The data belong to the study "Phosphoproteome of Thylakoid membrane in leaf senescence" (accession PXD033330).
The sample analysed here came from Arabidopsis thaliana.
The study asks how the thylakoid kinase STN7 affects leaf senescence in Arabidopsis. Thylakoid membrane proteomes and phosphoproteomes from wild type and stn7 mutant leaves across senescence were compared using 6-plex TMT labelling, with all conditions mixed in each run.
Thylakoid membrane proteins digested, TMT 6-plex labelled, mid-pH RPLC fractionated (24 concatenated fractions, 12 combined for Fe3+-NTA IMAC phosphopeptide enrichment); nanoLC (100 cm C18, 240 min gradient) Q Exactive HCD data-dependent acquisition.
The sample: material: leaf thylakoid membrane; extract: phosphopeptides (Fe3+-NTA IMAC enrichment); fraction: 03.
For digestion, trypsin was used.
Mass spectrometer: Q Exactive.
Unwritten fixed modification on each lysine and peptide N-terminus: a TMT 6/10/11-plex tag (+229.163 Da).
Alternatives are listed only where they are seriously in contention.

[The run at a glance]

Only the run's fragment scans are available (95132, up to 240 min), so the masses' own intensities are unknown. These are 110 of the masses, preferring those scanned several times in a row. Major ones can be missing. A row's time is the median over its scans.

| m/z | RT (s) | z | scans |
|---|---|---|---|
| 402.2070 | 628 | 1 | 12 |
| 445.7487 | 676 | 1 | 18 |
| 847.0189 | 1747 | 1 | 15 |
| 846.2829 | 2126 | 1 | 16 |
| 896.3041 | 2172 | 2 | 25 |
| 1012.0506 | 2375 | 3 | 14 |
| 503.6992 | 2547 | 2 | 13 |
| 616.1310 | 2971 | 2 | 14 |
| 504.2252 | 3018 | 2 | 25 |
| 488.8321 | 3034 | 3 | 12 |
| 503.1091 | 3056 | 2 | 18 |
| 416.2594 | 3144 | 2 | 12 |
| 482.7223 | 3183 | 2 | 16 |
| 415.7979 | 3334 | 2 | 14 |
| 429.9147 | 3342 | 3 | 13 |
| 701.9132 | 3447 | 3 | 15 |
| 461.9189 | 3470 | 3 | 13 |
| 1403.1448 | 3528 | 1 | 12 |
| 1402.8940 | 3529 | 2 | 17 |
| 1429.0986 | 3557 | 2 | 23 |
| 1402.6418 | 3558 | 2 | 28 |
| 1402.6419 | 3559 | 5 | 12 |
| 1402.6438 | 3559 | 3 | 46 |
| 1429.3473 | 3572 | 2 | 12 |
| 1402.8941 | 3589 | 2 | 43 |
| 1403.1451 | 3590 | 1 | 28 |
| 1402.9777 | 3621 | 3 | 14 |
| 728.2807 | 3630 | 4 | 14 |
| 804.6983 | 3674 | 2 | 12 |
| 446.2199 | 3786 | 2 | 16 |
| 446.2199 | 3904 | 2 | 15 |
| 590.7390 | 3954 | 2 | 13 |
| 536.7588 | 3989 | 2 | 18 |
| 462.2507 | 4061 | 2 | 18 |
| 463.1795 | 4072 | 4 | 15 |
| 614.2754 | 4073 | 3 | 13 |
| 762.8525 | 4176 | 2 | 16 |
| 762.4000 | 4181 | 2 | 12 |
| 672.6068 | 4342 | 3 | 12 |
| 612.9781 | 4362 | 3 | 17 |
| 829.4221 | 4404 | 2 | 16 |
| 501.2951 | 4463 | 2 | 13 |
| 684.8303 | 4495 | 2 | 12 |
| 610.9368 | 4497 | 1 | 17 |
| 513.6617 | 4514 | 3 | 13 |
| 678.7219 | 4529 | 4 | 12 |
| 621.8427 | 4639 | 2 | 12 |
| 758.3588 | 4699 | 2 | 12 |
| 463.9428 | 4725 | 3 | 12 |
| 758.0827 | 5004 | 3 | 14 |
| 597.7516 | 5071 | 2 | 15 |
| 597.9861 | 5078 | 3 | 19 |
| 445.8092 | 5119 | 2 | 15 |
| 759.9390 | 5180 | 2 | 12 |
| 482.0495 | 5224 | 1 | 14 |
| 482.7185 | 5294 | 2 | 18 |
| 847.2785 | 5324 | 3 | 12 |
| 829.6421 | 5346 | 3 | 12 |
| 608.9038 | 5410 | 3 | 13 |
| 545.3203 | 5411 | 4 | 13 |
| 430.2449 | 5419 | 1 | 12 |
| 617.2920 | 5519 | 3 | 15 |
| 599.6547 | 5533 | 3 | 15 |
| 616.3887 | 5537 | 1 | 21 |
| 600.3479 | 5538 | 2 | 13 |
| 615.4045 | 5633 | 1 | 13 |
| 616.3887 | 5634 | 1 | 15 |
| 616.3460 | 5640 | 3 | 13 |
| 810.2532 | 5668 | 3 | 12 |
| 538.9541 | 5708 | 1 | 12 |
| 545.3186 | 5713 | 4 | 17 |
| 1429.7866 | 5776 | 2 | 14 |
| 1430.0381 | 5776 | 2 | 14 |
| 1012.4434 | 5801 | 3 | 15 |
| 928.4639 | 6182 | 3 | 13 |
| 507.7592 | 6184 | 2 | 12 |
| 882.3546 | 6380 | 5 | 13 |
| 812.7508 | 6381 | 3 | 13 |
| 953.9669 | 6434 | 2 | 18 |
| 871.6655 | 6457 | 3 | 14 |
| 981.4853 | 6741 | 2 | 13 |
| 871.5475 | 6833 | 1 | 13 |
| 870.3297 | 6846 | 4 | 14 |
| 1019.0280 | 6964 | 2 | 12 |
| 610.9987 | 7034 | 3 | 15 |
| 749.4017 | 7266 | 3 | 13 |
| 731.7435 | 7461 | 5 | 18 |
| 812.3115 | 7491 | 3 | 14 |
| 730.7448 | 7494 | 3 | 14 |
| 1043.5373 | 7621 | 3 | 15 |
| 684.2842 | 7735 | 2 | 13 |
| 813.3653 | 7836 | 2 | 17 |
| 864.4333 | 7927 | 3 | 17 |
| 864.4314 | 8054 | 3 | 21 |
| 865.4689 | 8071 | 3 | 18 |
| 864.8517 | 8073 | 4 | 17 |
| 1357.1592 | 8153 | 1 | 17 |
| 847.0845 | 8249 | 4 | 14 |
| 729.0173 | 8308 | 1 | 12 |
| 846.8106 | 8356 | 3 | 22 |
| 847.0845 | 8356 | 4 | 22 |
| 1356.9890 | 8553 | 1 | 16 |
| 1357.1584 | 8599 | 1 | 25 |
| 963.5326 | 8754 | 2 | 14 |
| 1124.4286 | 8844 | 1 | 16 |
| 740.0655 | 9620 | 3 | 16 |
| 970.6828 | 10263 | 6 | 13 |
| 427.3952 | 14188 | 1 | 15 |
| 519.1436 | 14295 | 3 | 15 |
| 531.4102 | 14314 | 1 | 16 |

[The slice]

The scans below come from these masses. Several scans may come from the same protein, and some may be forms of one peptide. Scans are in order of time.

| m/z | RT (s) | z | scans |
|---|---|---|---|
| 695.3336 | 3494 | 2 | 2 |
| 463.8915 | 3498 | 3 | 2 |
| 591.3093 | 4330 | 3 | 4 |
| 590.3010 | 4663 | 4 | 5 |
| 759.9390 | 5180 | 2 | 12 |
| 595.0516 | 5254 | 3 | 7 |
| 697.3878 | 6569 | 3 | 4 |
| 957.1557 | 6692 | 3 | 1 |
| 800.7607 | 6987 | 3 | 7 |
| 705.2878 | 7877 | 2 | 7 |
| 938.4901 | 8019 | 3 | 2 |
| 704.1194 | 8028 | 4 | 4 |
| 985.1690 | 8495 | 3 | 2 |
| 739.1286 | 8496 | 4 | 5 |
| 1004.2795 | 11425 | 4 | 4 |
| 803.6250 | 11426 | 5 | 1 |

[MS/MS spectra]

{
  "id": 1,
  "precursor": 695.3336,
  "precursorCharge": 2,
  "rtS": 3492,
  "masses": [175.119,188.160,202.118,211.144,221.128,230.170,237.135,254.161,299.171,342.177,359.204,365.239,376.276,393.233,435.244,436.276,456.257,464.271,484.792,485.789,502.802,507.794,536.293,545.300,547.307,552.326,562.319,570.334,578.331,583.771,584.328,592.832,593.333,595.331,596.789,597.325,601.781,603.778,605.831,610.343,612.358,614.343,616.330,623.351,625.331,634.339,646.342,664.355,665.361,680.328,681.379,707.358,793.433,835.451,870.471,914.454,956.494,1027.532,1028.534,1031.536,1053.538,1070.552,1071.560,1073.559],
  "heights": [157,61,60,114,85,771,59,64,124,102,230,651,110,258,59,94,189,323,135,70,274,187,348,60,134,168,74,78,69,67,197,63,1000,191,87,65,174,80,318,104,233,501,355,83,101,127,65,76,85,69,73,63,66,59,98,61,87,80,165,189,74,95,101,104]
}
Peptide: YAM[Oxidation]S[Phospho]PRPSR (prob. 0.99)
Protein: Calmodulin-binding receptor-like cytoplasmic kinase 3 (CRCK3, Q9ASQ5)
Annotation: y1+ at 175.119 | y3+ at 359.204 | y5+ at 612.358 | b1+ at 393.233 | b2+ at 464.271 | y3-NH3+ at 342.177 | y5-NH3+ at 595.331 | y6-H3PO4+ at 681.379 | b3-CH4SO+ at 547.307 | b4-H3PO4+ at 680.328 | a1+ at 365.239 | a2+ at 436.276 | p-H3PO4++ at 646.342 | cleaved tag at 230.170

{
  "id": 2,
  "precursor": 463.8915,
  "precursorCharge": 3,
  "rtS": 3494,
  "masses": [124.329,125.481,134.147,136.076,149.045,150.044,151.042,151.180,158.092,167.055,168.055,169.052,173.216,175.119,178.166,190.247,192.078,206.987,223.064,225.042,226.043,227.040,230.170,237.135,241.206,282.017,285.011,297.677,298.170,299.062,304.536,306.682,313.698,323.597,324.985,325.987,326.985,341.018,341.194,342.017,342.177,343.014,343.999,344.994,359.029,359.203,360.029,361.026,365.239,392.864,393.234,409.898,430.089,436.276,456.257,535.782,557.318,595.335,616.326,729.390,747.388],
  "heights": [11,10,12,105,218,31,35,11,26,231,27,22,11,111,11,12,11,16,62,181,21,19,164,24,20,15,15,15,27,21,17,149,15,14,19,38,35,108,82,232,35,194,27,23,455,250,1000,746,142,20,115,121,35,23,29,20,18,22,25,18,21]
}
The same neutral mass as scan 1, at another charge and at about the same time. Shared peaks include scan 1's b1+, y1+ and y3+.
Peptide: YAM[Oxidation]S[Phospho]PRPSR (prob. 0.95)
Protein: Calmodulin-binding receptor-like cytoplasmic kinase 3 (CRCK3, Q9ASQ5)
Annotation: y1+ at 175.119 | y3+ at 359.203 | y5++ at 306.682 | b1+ at 393.234 | y1-NH3+ at 158.092 | y3-H2O+ at 341.194 | y3-NH3+ at 342.177 | y5-NH3+ at 595.335 | y5-H2O++ at 297.677 | y5-NH3++ at 298.170 | a1+ at 365.239 | a2+ at 436.276 | immonium Y at 136.076 | cleaved tag at 230.170

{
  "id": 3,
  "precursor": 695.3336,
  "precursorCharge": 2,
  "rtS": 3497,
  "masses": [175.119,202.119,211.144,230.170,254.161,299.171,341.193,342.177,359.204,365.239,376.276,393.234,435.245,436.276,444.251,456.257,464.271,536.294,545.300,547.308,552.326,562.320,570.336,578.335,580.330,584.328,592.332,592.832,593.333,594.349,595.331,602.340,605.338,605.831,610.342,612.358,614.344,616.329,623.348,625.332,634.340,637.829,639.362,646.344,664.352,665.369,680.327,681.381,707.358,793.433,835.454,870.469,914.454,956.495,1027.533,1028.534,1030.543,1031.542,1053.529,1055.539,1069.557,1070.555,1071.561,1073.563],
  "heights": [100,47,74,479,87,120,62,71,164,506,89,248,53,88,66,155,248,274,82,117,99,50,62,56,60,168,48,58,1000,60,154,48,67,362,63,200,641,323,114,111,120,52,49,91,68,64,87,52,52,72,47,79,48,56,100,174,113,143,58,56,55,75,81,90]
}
The same precursor as scan 1 and at about the same time. The peaks in common include scan 1's b1+, b2+, y1+, y3+ and y5+.
Peptide: YAM[Oxidation]S[Phospho]PRPSR (prob. 0.99)
Protein: Calmodulin-binding receptor-like cytoplasmic kinase 3 (CRCK3, Q9ASQ5)
Annotation: y1+ at 175.119 | y3+ at 359.204 | y5+ at 612.358 | b1+ at 393.234 | b2+ at 464.271 | y3-H2O+ at 341.193 | y3-NH3+ at 342.177 | y5-H2O+ at 594.349 | y5-NH3+ at 595.331 | y6-H3PO4+ at 681.381 | b3-CH4SO+ at 547.308 | b4-H3PO4+ at 680.327 | b7-H3PO4+ at 1030.543 | a1+ at 365.239 | a2+ at 436.276 | p-H3PO4++ at 646.344 | cleaved tag at 230.170 | b7-H3PO4+ 13C at 1031.542

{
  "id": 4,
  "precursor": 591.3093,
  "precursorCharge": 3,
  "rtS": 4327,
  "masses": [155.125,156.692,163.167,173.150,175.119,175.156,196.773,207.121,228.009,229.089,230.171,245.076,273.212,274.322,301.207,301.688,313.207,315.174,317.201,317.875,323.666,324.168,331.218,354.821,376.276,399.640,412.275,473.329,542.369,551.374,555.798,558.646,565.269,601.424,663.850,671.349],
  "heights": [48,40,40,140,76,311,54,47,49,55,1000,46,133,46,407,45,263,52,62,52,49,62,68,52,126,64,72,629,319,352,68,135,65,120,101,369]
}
Peptide: APPS[Phospho]PSRVPQSPSR (prob. 0.45); else APPSPS[Phospho]RVPQSPSR (prob. 0.05)
Protein: Calmodulin-binding receptor-like cytoplasmic kinase 3 (CRCK3, Q9ASQ5), if the peptide is right
Annotation for the first candidate: y1+ at 175.119 | y6+ at 671.349 | y10++ at 555.798 | b1+ at 301.207 | b10++ at 663.850 | a1+ at 273.212 | p-H3PO4+++ at 558.646 | cleaved tag at 230.171

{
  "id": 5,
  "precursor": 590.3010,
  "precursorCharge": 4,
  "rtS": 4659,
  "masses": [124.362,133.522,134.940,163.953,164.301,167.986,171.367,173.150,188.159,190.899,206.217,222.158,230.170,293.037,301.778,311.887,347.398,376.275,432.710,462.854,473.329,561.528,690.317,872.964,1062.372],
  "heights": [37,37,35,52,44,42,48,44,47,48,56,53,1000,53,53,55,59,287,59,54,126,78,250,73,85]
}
Peptide: not identified

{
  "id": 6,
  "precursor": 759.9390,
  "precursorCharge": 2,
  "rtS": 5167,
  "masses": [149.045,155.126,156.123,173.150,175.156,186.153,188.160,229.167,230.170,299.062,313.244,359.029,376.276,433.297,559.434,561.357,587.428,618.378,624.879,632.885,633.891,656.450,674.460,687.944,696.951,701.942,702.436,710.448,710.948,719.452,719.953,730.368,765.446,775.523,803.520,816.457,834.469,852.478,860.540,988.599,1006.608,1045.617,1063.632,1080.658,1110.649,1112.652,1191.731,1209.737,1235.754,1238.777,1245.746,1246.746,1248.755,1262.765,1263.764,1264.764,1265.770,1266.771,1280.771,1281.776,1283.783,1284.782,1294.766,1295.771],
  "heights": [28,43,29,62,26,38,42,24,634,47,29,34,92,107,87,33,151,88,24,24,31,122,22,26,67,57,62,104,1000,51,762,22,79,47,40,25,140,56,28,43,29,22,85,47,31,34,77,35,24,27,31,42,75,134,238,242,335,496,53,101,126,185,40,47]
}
Peptide: KS[Phospho]FGQGK (prob. 0.99)
Protein: Polyadenylate-binding protein-interacting protein 11 (CID11, Q9LPI5)
Annotation: y1+ at 376.276 | y2+ at 433.297 | y3+ at 561.357 | y4+ at 618.378 | y5+ at 765.446 | b1+ at 587.428 | y6-H3PO4+ at 834.469 | b2-H3PO4+ at 656.450 | b3-H3PO4+ at 803.520 | b4-H3PO4+ at 860.540 | b5-H3PO4+ at 988.599 | b6-H3PO4+ at 1045.617 | a1+ at 559.434 | p-H3PO4++ at 710.948 | cleaved tag at 230.170

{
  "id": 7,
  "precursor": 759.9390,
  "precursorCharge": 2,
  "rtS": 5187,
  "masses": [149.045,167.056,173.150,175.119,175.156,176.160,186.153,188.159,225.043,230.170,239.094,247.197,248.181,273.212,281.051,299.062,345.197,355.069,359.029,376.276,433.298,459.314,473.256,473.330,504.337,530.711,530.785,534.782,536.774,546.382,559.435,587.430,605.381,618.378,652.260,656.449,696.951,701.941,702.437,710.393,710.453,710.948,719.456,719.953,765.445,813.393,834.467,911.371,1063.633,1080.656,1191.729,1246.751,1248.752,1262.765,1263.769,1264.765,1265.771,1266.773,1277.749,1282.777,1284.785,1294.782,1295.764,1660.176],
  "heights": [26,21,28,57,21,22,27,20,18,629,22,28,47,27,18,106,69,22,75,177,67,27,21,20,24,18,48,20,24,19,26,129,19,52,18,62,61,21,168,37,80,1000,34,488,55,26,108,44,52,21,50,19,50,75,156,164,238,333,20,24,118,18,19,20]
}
The same precursor as scan 6 and at about the same time. The peaks in common include scan 6's b1+, y1+, y2+, y4+ and y5+.
Peptide: KS[Phospho]FGQGK (prob. 0.99)
Protein: Polyadenylate-binding protein-interacting protein 11 (CID11, Q9LPI5)
Annotation: y1+ at 376.276 | y2+ at 433.298 | y4+ at 618.378 | y5+ at 765.445 | b1+ at 587.430 | y6-H3PO4+ at 834.467 | b2-H3PO4+ at 656.449 | b5-H2O++ at 534.782 | a1+ at 559.435 | p-H3PO4++ at 710.948 | cleaved tag at 230.170

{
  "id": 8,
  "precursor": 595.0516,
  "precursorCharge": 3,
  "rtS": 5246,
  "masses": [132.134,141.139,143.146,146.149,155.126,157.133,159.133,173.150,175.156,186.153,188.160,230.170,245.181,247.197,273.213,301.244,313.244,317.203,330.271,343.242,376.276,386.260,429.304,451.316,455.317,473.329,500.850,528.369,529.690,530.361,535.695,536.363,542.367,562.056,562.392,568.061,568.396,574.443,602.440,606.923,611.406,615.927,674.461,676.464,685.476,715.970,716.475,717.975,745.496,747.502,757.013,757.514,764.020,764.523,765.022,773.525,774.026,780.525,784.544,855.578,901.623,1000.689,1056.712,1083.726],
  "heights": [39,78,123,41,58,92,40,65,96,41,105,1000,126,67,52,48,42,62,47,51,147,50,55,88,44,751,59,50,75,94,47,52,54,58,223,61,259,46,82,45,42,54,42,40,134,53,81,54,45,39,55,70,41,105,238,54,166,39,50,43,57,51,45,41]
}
Peptide: TPAAAAAVPAKK (prob. 0.90)
Protein: Glycerophosphodiester phosphodiesterase GDPDL6 (GDPDL6, Q9FGT9) (or a close relative)
Annotation: y1+ at 376.276 | y4+ at 901.623 | y4++ at 451.316 | y5+ at 1000.689 | y5++ at 500.850 | y6++ at 536.363 | cleaved tag at 230.170

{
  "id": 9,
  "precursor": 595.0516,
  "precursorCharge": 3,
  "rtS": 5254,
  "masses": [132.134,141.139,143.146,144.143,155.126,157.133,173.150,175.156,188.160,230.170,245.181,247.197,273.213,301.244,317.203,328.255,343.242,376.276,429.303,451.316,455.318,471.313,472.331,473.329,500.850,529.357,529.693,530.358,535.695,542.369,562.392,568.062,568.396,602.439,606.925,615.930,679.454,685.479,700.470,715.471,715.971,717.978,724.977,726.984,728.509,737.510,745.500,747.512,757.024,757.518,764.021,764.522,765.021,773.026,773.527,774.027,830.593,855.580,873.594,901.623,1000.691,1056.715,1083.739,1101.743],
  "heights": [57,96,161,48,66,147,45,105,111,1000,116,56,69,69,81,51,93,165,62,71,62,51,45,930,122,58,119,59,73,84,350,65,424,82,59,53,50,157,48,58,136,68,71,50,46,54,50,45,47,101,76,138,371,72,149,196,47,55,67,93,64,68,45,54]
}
The same precursor as scan 8 and at about the same time. The peaks in common include scan 8's y1+, y4+, y4++, y5+ and y5++.
Peptide: TPAAAAAVPAKK (prob. 0.85)
Protein: Glycerophosphodiester phosphodiesterase GDPDL6 (GDPDL6, Q9FGT9) (or a close relative)
Annotation: y1+ at 376.276 | y4+ at 901.623 | y4++ at 451.316 | y5+ at 1000.691 | y5++ at 500.850 | a3+ at 471.313 | cleaved tag at 230.170

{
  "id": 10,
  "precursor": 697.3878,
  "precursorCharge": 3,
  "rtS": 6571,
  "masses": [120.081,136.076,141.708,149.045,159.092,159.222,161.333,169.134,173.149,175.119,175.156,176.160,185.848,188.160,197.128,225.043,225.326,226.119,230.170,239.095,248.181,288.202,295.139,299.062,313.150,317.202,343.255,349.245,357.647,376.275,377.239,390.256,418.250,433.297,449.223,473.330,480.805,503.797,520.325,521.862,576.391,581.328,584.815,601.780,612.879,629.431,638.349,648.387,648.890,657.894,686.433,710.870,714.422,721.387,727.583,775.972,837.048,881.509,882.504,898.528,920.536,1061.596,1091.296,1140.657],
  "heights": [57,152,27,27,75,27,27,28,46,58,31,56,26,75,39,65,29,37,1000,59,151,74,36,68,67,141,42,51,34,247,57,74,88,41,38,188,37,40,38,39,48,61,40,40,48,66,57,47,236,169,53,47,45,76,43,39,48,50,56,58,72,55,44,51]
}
Peptide: STPQSIWYGPDRPK (prob. 0.99)
Protein: Chlorophyll a-b binding protein 2.4, chloroplastic (LHCB2.4, Q9XF87) (or a close relative)
Annotation: y1+ at 376.275 | y2+ at 473.330 | y3+ at 629.431 | y6+ at 898.528 | y7+ at 1061.596 | b1+ at 317.202 | b2+ at 418.250 | y6-NH3+ at 881.509 | a2+ at 390.256 | PQS-H2O internal at 295.139 | PQS internal at 313.150 | immonium Y at 136.076 | immonium W at 159.092 | cleaved tag at 230.170

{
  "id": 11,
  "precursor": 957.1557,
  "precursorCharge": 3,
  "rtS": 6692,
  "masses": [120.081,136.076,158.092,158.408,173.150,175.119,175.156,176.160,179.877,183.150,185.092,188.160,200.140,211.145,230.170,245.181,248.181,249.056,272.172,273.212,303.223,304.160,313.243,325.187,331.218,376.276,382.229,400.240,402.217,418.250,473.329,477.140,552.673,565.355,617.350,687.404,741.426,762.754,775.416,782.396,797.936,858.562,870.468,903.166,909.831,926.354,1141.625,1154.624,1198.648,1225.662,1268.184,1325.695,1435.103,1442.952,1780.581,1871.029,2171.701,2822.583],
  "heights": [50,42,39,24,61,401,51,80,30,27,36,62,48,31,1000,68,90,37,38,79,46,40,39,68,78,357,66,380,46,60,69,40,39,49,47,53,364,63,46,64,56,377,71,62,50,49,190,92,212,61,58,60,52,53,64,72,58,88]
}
Peptide: TSPEKGVENT[Phospho]M[Oxidation]ALSEPINIER (prob. 0.65); else TS[Phospho]PEKGVENTM[Oxidation]ALSEPINIER (prob. 0.20)
Protein: Phosphatidate phosphatase PAH2 (PAH2, Q9FMN2)
Annotation for the first candidate: y1+ at 175.119 | y2+ at 304.160 | y6+ at 741.426 | y7+ at 870.468 | y10+ at 1141.625 | b1+ at 331.218 | b2+ at 418.250 | y1-NH3+ at 158.092 | b2-H2O+ at 400.240 | b10-H2O++ at 782.396 | a1+ at 303.223 | PIN internal at 325.187 | cleaved tag at 230.170

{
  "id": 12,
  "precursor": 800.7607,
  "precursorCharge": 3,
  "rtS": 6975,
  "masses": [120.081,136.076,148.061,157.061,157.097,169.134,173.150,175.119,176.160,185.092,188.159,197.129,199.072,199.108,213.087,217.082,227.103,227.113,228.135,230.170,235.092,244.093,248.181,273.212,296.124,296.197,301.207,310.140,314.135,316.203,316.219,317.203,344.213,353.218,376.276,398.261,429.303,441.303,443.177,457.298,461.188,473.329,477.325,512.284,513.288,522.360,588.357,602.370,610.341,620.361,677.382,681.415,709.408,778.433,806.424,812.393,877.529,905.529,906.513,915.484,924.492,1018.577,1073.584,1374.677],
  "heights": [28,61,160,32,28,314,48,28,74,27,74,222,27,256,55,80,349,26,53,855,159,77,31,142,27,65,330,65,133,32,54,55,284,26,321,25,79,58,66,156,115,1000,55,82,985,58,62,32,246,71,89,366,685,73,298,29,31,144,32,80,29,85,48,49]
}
Peptide: NLYGEVIGTRT[Phospho]EAVDPK (prob. 0.60); else NLYGEVIGT[Phospho]RTEAVDPK (prob. 0.35)
Protein: Chlorophyll a-b binding protein CP29.2, chloroplastic (LHCB4.2, Q9XF88)
Annotation for the first candidate: y1+ at 376.276 | y2+ at 473.329 | y3+ at 588.357 | b1+ at 344.213 | b2+ at 457.298 | b3+ at 620.361 | b4+ at 677.382 | b5+ at 806.424 | b7+ at 1018.577 | b15-H3PO4++ at 915.484 | a1+ at 316.219 | a2+ at 429.303 | a5+ at 778.433 | immonium Y at 136.076 | cleaved tag at 230.170

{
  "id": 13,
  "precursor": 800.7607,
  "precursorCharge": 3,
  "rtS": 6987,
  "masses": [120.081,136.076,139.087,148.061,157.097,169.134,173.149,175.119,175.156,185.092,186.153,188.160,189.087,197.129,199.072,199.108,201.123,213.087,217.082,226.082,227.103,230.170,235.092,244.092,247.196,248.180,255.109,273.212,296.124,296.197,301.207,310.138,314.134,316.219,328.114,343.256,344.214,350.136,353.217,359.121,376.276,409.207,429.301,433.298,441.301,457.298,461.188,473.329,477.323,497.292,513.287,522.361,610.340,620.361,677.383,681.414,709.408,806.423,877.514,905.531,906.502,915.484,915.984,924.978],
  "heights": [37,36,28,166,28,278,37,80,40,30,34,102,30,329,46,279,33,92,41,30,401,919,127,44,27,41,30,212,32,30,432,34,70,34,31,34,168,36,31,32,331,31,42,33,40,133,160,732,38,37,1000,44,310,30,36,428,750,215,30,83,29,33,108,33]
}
Peptide: NLYGEVIGTRT[Phospho]EAVDPK (prob. 0.55); else NLYGEVIGT[Phospho]RTEAVDPK (prob. 0.30)
Protein: Chlorophyll a-b binding protein CP29.2, chloroplastic (LHCB4.2, Q9XF88)
Annotation for the first candidate: y1+ at 376.276 | y2+ at 473.329 | b1+ at 344.214 | b2+ at 457.298 | b3+ at 620.361 | b4+ at 677.383 | b5+ at 806.423 | b15-H3PO4++ at 915.484 | a1+ at 316.219 | a2+ at 429.301 | immonium Y at 136.076 | cleaved tag at 230.170

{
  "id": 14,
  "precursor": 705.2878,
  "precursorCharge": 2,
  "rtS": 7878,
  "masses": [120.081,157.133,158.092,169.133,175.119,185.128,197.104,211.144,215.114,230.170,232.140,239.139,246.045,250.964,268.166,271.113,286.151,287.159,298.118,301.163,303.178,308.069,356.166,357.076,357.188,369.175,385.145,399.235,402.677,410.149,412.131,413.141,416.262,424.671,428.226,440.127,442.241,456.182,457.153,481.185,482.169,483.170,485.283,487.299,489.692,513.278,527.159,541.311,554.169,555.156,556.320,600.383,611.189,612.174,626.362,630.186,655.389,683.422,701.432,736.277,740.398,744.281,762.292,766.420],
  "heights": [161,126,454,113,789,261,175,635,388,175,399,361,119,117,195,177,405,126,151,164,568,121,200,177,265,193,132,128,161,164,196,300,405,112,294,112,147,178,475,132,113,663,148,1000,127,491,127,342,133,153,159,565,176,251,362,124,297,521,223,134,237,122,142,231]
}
Peptide: unassigned

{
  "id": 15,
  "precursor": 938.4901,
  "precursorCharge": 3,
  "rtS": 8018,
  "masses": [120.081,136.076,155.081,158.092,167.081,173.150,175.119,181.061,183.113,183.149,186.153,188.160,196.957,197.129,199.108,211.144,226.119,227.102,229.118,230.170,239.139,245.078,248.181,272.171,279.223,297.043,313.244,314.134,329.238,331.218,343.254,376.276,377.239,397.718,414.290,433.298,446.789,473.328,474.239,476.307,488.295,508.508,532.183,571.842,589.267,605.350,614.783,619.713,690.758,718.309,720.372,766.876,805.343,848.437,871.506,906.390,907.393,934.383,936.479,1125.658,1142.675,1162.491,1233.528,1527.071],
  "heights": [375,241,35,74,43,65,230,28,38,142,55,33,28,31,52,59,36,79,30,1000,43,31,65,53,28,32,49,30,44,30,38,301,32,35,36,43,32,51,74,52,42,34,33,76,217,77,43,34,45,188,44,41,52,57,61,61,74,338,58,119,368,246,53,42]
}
Peptide: EDDESEIDAPLLDPESLSKPR (prob. 0.99)
Protein: Sulfoquinovosyl transferase SQD2 (SQD2, Q8S4F6)
Annotation: y1+ at 175.119 | y2+ at 272.171 | y8+ at 1142.675 | y8++ at 571.842 | b2+ at 474.239 | b3+ at 589.267 | b4+ at 718.309 | b5+ at 805.343 | b6+ at 934.383 | b8+ at 1162.491 | b9+ at 1233.528 | y1-NH3+ at 158.092 | y8-NH3+ at 1125.658 | a1+ at 331.218 | a6+ at 906.390 | PES internal at 314.134 | PESLSK internal at 871.506 | cleaved tag at 230.170

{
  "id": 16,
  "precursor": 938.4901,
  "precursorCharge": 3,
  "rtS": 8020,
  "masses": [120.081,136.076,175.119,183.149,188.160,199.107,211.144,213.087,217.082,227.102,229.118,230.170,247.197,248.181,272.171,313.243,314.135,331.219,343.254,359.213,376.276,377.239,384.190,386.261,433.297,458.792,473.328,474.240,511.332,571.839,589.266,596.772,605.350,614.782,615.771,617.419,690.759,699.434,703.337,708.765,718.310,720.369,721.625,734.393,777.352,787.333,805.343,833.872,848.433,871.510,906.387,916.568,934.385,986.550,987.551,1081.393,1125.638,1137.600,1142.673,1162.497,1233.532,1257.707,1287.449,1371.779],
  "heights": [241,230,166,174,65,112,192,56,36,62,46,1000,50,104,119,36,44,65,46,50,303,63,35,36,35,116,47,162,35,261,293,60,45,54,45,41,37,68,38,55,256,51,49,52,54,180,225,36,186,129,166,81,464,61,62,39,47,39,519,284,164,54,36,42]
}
The same precursor as scan 15 and at about the same time. Shared peaks include that scan's b5+, b6+, b8+, b9+, y1+, y2+, y8+ and y8++.
Peptide: EDDESEIDAPLLDPESLSKPR (prob. 0.99)
Protein: Sulfoquinovosyl transferase SQD2 (SQD2, Q8S4F6)
Annotation: y1+ at 175.119 | y2+ at 272.171 | y6++ at 458.792 | y8+ at 1142.673 | y8++ at 571.839 | y9+ at 1257.707 | b1+ at 359.213 | b2+ at 474.240 | b3+ at 589.266 | b4+ at 718.310 | b5+ at 805.343 | b6+ at 934.385 | b8+ at 1162.497 | b9+ at 1233.532 | y4-NH3+ at 699.434 | y8-NH3+ at 1125.638 | b5-H2O+ at 787.333 | a1+ at 331.219 | a5+ at 777.352 | a6+ at 906.387 | PL-CO internal at 183.149 | PE-CO internal at 199.107 | PL internal at 211.144 | DP internal at 213.087 | ES internal at 217.082 | PE internal at 227.102 | ID internal at 229.118 | PES internal at 314.135 | PESLSK internal at 871.510 | cleaved tag at 230.170

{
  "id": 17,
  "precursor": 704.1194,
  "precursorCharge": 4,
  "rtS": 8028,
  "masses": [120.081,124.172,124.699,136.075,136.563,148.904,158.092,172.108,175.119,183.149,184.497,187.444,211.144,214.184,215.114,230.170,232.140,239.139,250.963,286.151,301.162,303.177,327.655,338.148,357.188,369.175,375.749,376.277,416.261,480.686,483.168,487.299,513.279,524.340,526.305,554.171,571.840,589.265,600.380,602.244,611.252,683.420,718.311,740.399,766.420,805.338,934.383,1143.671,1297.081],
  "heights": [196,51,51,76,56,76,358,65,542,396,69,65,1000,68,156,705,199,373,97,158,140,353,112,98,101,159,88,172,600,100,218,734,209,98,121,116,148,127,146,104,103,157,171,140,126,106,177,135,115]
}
Same neutral mass as scan 15, at another charge and at about the same time. Shared peaks include that scan's b3+, b4+, b5+, b6+, y1+ and y8++.
Peptide: EDDESEIDAPLLDPESLSKPR (prob. 0.90)
Protein: Sulfoquinovosyl transferase SQD2 (SQD2, Q8S4F6)
Annotation: y1+ at 175.119 | y8++ at 571.840 | b3+ at 589.265 | b4+ at 718.311 | b5+ at 805.338 | b6+ at 934.383 | y1-NH3+ at 158.092 | cleaved tag at 230.170

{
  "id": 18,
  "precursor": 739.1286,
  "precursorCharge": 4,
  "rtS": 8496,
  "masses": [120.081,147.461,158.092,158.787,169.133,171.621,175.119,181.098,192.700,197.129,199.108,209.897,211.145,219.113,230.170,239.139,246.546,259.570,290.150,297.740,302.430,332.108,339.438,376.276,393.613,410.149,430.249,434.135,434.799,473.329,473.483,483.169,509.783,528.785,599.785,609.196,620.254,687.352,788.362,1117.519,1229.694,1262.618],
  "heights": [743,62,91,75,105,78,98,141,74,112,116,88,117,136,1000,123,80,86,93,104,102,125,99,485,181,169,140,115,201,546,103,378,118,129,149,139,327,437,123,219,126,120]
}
Peptide: AEQEVSEDIFAAVT[Phospho]PTADPVTPK (prob. 0.30); else AEQEVSEDIFAAVTPTADPVT[Phospho]PK (prob. 0.20); else AEQEVSEDIFAAVTPT[Phospho]ADPVTPK (prob. 0.05)
Protein: SUPPRESSOR OF GAMMA RESPONSE 1 (SOG1, Q6NQK2), if the peptide is right
Annotation for the first candidate: y1+ at 376.276 | y2+ at 473.329 | y21++ at 1262.618 | b2+ at 430.249 | b4+ at 687.352 | b8+ at 1117.519 | FAA internal at 290.150 | SED internal at 332.108 | immonium F at 120.081 | cleaved tag at 230.170

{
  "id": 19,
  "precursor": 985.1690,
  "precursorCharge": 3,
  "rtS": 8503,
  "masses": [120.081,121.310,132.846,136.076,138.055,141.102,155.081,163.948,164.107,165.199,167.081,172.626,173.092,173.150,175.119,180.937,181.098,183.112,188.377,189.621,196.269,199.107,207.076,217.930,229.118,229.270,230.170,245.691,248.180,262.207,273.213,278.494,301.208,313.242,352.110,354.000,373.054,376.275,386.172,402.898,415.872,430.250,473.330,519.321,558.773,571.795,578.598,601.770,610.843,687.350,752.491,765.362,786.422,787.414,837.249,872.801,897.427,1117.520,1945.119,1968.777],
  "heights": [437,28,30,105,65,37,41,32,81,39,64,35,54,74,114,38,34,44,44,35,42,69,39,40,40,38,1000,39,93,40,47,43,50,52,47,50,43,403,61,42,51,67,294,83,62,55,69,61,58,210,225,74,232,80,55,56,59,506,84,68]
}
Peptide: AEQEVSEDIFAAVTPTADPVT[Phospho]PK (prob. 0.80); else AEQEVSEDIFAAVT[Phospho]PTADPVTPK (prob. 0.05)
Protein: SUPPRESSOR OF GAMMA RESPONSE 1 (SOG1, Q6NQK2)
Annotation for the first candidate: y1+ at 376.275 | y2+ at 473.330 | b1+ at 301.208 | b2+ at 430.250 | b4+ at 687.350 | b5+ at 786.422 | b8+ at 1117.520 | y5-H3PO4+ at 752.491 | a1+ at 273.213 | TA-H2O internal at 155.081 | TA internal at 173.092 | TP-H2O internal at 181.098 | TP internal at 199.107 | EV internal at 229.118 | immonium F at 120.081 | cleaved tag at 230.170

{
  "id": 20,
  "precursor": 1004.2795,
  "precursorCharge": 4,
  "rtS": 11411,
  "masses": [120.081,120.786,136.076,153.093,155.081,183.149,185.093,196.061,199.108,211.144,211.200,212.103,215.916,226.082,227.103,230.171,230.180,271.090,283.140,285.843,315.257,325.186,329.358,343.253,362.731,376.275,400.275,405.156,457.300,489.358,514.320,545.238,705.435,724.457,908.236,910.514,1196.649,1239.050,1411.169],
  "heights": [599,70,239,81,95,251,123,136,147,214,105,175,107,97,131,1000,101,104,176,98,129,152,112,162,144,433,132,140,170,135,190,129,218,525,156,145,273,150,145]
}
Peptide: IGGGPLGEGLDPLYPGGAFDPLNLAEDPEAFSELK (prob. 0.90)
Protein: Chlorophyll a-b binding protein 2.4, chloroplastic (LHCB2.4, Q9XF87) (or a close relative)
Annotation: y1+ at 376.275 | y2+ at 489.358 | y4+ at 705.435 | b1+ at 343.253 | b2+ at 400.275 | b3+ at 457.300 | b4+ at 514.320 | b6+ at 724.457 | b8+ at 910.514 | a1+ at 315.257 | GP internal at 155.081 | PL-CO internal at 183.149 | PE-CO internal at 199.108 | PL internal at 211.144 | GGP internal at 212.103 | PE internal at 227.103 | PGGA internal at 283.140 | PLN internal at 325.186 | PGGAFD internal at 545.238 | immonium F at 120.081 | immonium Y at 136.076 | cleaved tag at 230.171

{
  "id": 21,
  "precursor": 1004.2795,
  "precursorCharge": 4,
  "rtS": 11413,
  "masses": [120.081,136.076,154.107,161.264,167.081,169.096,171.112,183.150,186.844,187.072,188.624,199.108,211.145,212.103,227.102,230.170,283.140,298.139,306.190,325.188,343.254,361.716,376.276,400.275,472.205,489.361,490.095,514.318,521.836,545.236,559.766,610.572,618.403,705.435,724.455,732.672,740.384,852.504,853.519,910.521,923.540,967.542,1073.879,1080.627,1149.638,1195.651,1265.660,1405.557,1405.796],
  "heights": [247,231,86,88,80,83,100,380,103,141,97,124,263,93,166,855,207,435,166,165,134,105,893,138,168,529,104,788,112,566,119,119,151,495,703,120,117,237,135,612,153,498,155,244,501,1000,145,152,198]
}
The same precursor as scan 20 and at about the same time. The peaks in common include that scan's b1+, b2+, b4+, b6+, b8+, y1+, y2+ and y4+.
Peptide: IGGGPLGEGLDPLYPGGAFDPLNLAEDPEAFSELK (prob. 0.90)
Protein: Chlorophyll a-b binding protein 2.4, chloroplastic (LHCB2.4, Q9XF87) (or a close relative)
Annotation: y1+ at 376.276 | y2+ at 489.361 | y3+ at 618.403 | y4+ at 705.435 | y5+ at 852.504 | y6+ at 923.540 | y8+ at 1149.638 | b1+ at 343.254 | b2+ at 400.275 | b4+ at 514.318 | b6+ at 724.455 | b8+ at 910.521 | b9+ at 967.542 | b10+ at 1080.627 | b11+ at 1195.651 | b13+ at 1405.796 | LG internal at 171.112 | PL-CO internal at 183.150 | GE internal at 187.072 | PE-CO internal at 199.108 | PL internal at 211.145 | GGP internal at 212.103 | PE internal at 227.102 | PGGA internal at 283.140 | PEA internal at 298.139 | PLN internal at 325.188 | PGGAFD internal at 545.236 | immonium F at 120.081 | immonium Y at 136.076 | cleaved tag at 230.170

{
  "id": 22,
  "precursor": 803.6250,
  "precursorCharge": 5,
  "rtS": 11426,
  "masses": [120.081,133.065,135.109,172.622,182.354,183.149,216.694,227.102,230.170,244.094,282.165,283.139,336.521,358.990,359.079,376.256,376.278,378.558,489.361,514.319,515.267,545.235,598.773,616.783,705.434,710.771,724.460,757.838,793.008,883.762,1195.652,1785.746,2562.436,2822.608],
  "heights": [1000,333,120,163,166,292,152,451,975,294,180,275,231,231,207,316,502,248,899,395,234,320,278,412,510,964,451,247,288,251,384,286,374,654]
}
The same neutral mass as scan 20, at another charge and at about the same time. The peaks in common include that scan's b4+, b6+, y1+, y2+ and y4+.
Peptide: IGGGPLGEGLDPLYPGGAFDPLNLAEDPEAFSELK (prob. 0.60)
Protein: Chlorophyll a-b binding protein 2.4, chloroplastic (LHCB2.4, Q9XF87) (or a close relative), if the peptide is right
Annotation: y1+ at 376.278 | y2+ at 489.361 | y4+ at 705.434 | b4+ at 514.319 | b6+ at 724.460 | b11+ at 1195.652 | GEG internal at 244.094 | PGGA internal at 283.139 | PGGAFD internal at 545.235 | immonium F at 120.081 | cleaved tag at 230.170

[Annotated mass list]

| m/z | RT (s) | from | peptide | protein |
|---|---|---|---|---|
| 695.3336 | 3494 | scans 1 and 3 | YAM[Oxidation]S[Phospho]PRPSR | CRCK3 |
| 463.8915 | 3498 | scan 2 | YAM[Oxidation]S[Phospho]PRPSR | CRCK3 |
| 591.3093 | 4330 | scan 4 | APPS[Phospho]PSRVPQSPSR (only a guess) | CRCK3, if the peptide is right |
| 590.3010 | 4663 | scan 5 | unknown | - |
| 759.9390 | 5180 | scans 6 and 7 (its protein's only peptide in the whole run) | KS[Phospho]FGQGK | CID11 (rests on one peptide) |
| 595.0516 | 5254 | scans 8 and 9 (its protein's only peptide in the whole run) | TPAAAAAVPAKK | GDPDL6 (or a close relative) (rests on one peptide) |
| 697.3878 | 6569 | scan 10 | STPQSIWYGPDRPK | LHCB2.4 (or a close relative) |
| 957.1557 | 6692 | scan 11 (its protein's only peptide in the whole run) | TSPEKGVENT[Phospho]M[Oxidation]ALSEPINIER (site uncertain) | PAH2 (rests on one peptide) |
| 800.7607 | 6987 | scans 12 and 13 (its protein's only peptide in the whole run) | NLYGEVIGTRT[Phospho]EAVDPK (site uncertain) | LHCB4.2 (rests on one peptide) |
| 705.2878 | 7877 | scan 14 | unknown | - |
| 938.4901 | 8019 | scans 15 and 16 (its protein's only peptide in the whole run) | EDDESEIDAPLLDPESLSKPR | SQD2 (rests on one peptide) |
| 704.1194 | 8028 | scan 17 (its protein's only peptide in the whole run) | EDDESEIDAPLLDPESLSKPR | SQD2 (rests on one peptide) |
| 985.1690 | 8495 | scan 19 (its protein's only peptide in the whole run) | AEQEVSEDIFAAVTPTADPVT[Phospho]PK (site uncertain) | SOG1 (rests on one peptide) |
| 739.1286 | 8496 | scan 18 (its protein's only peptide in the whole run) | AEQEVSEDIFAAVT[Phospho]PTADPVTPK (only a guess) | SOG1, if the peptide is right (rests on one peptide) |
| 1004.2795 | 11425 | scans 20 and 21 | IGGGPLGEGLDPLYPGGAFDPLNLAEDPEAFSELK | LHCB2.4 (or a close relative) |
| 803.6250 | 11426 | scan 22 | IGGGPLGEGLDPLYPGGAFDPLNLAEDPEAFSELK (uncertain) | LHCB2.4 (or a close relative), if the peptide is right |

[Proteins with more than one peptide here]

- Scans 10, 20 and 21: 2 peptides of Chlorophyll a-b binding protein 2.4, chloroplastic (LHCB2.4, Q9XF87). These scans cover residues 44-57 and 177-211 of its 266 residues. Each could also come from a close relative. Scan 22 may belong here too.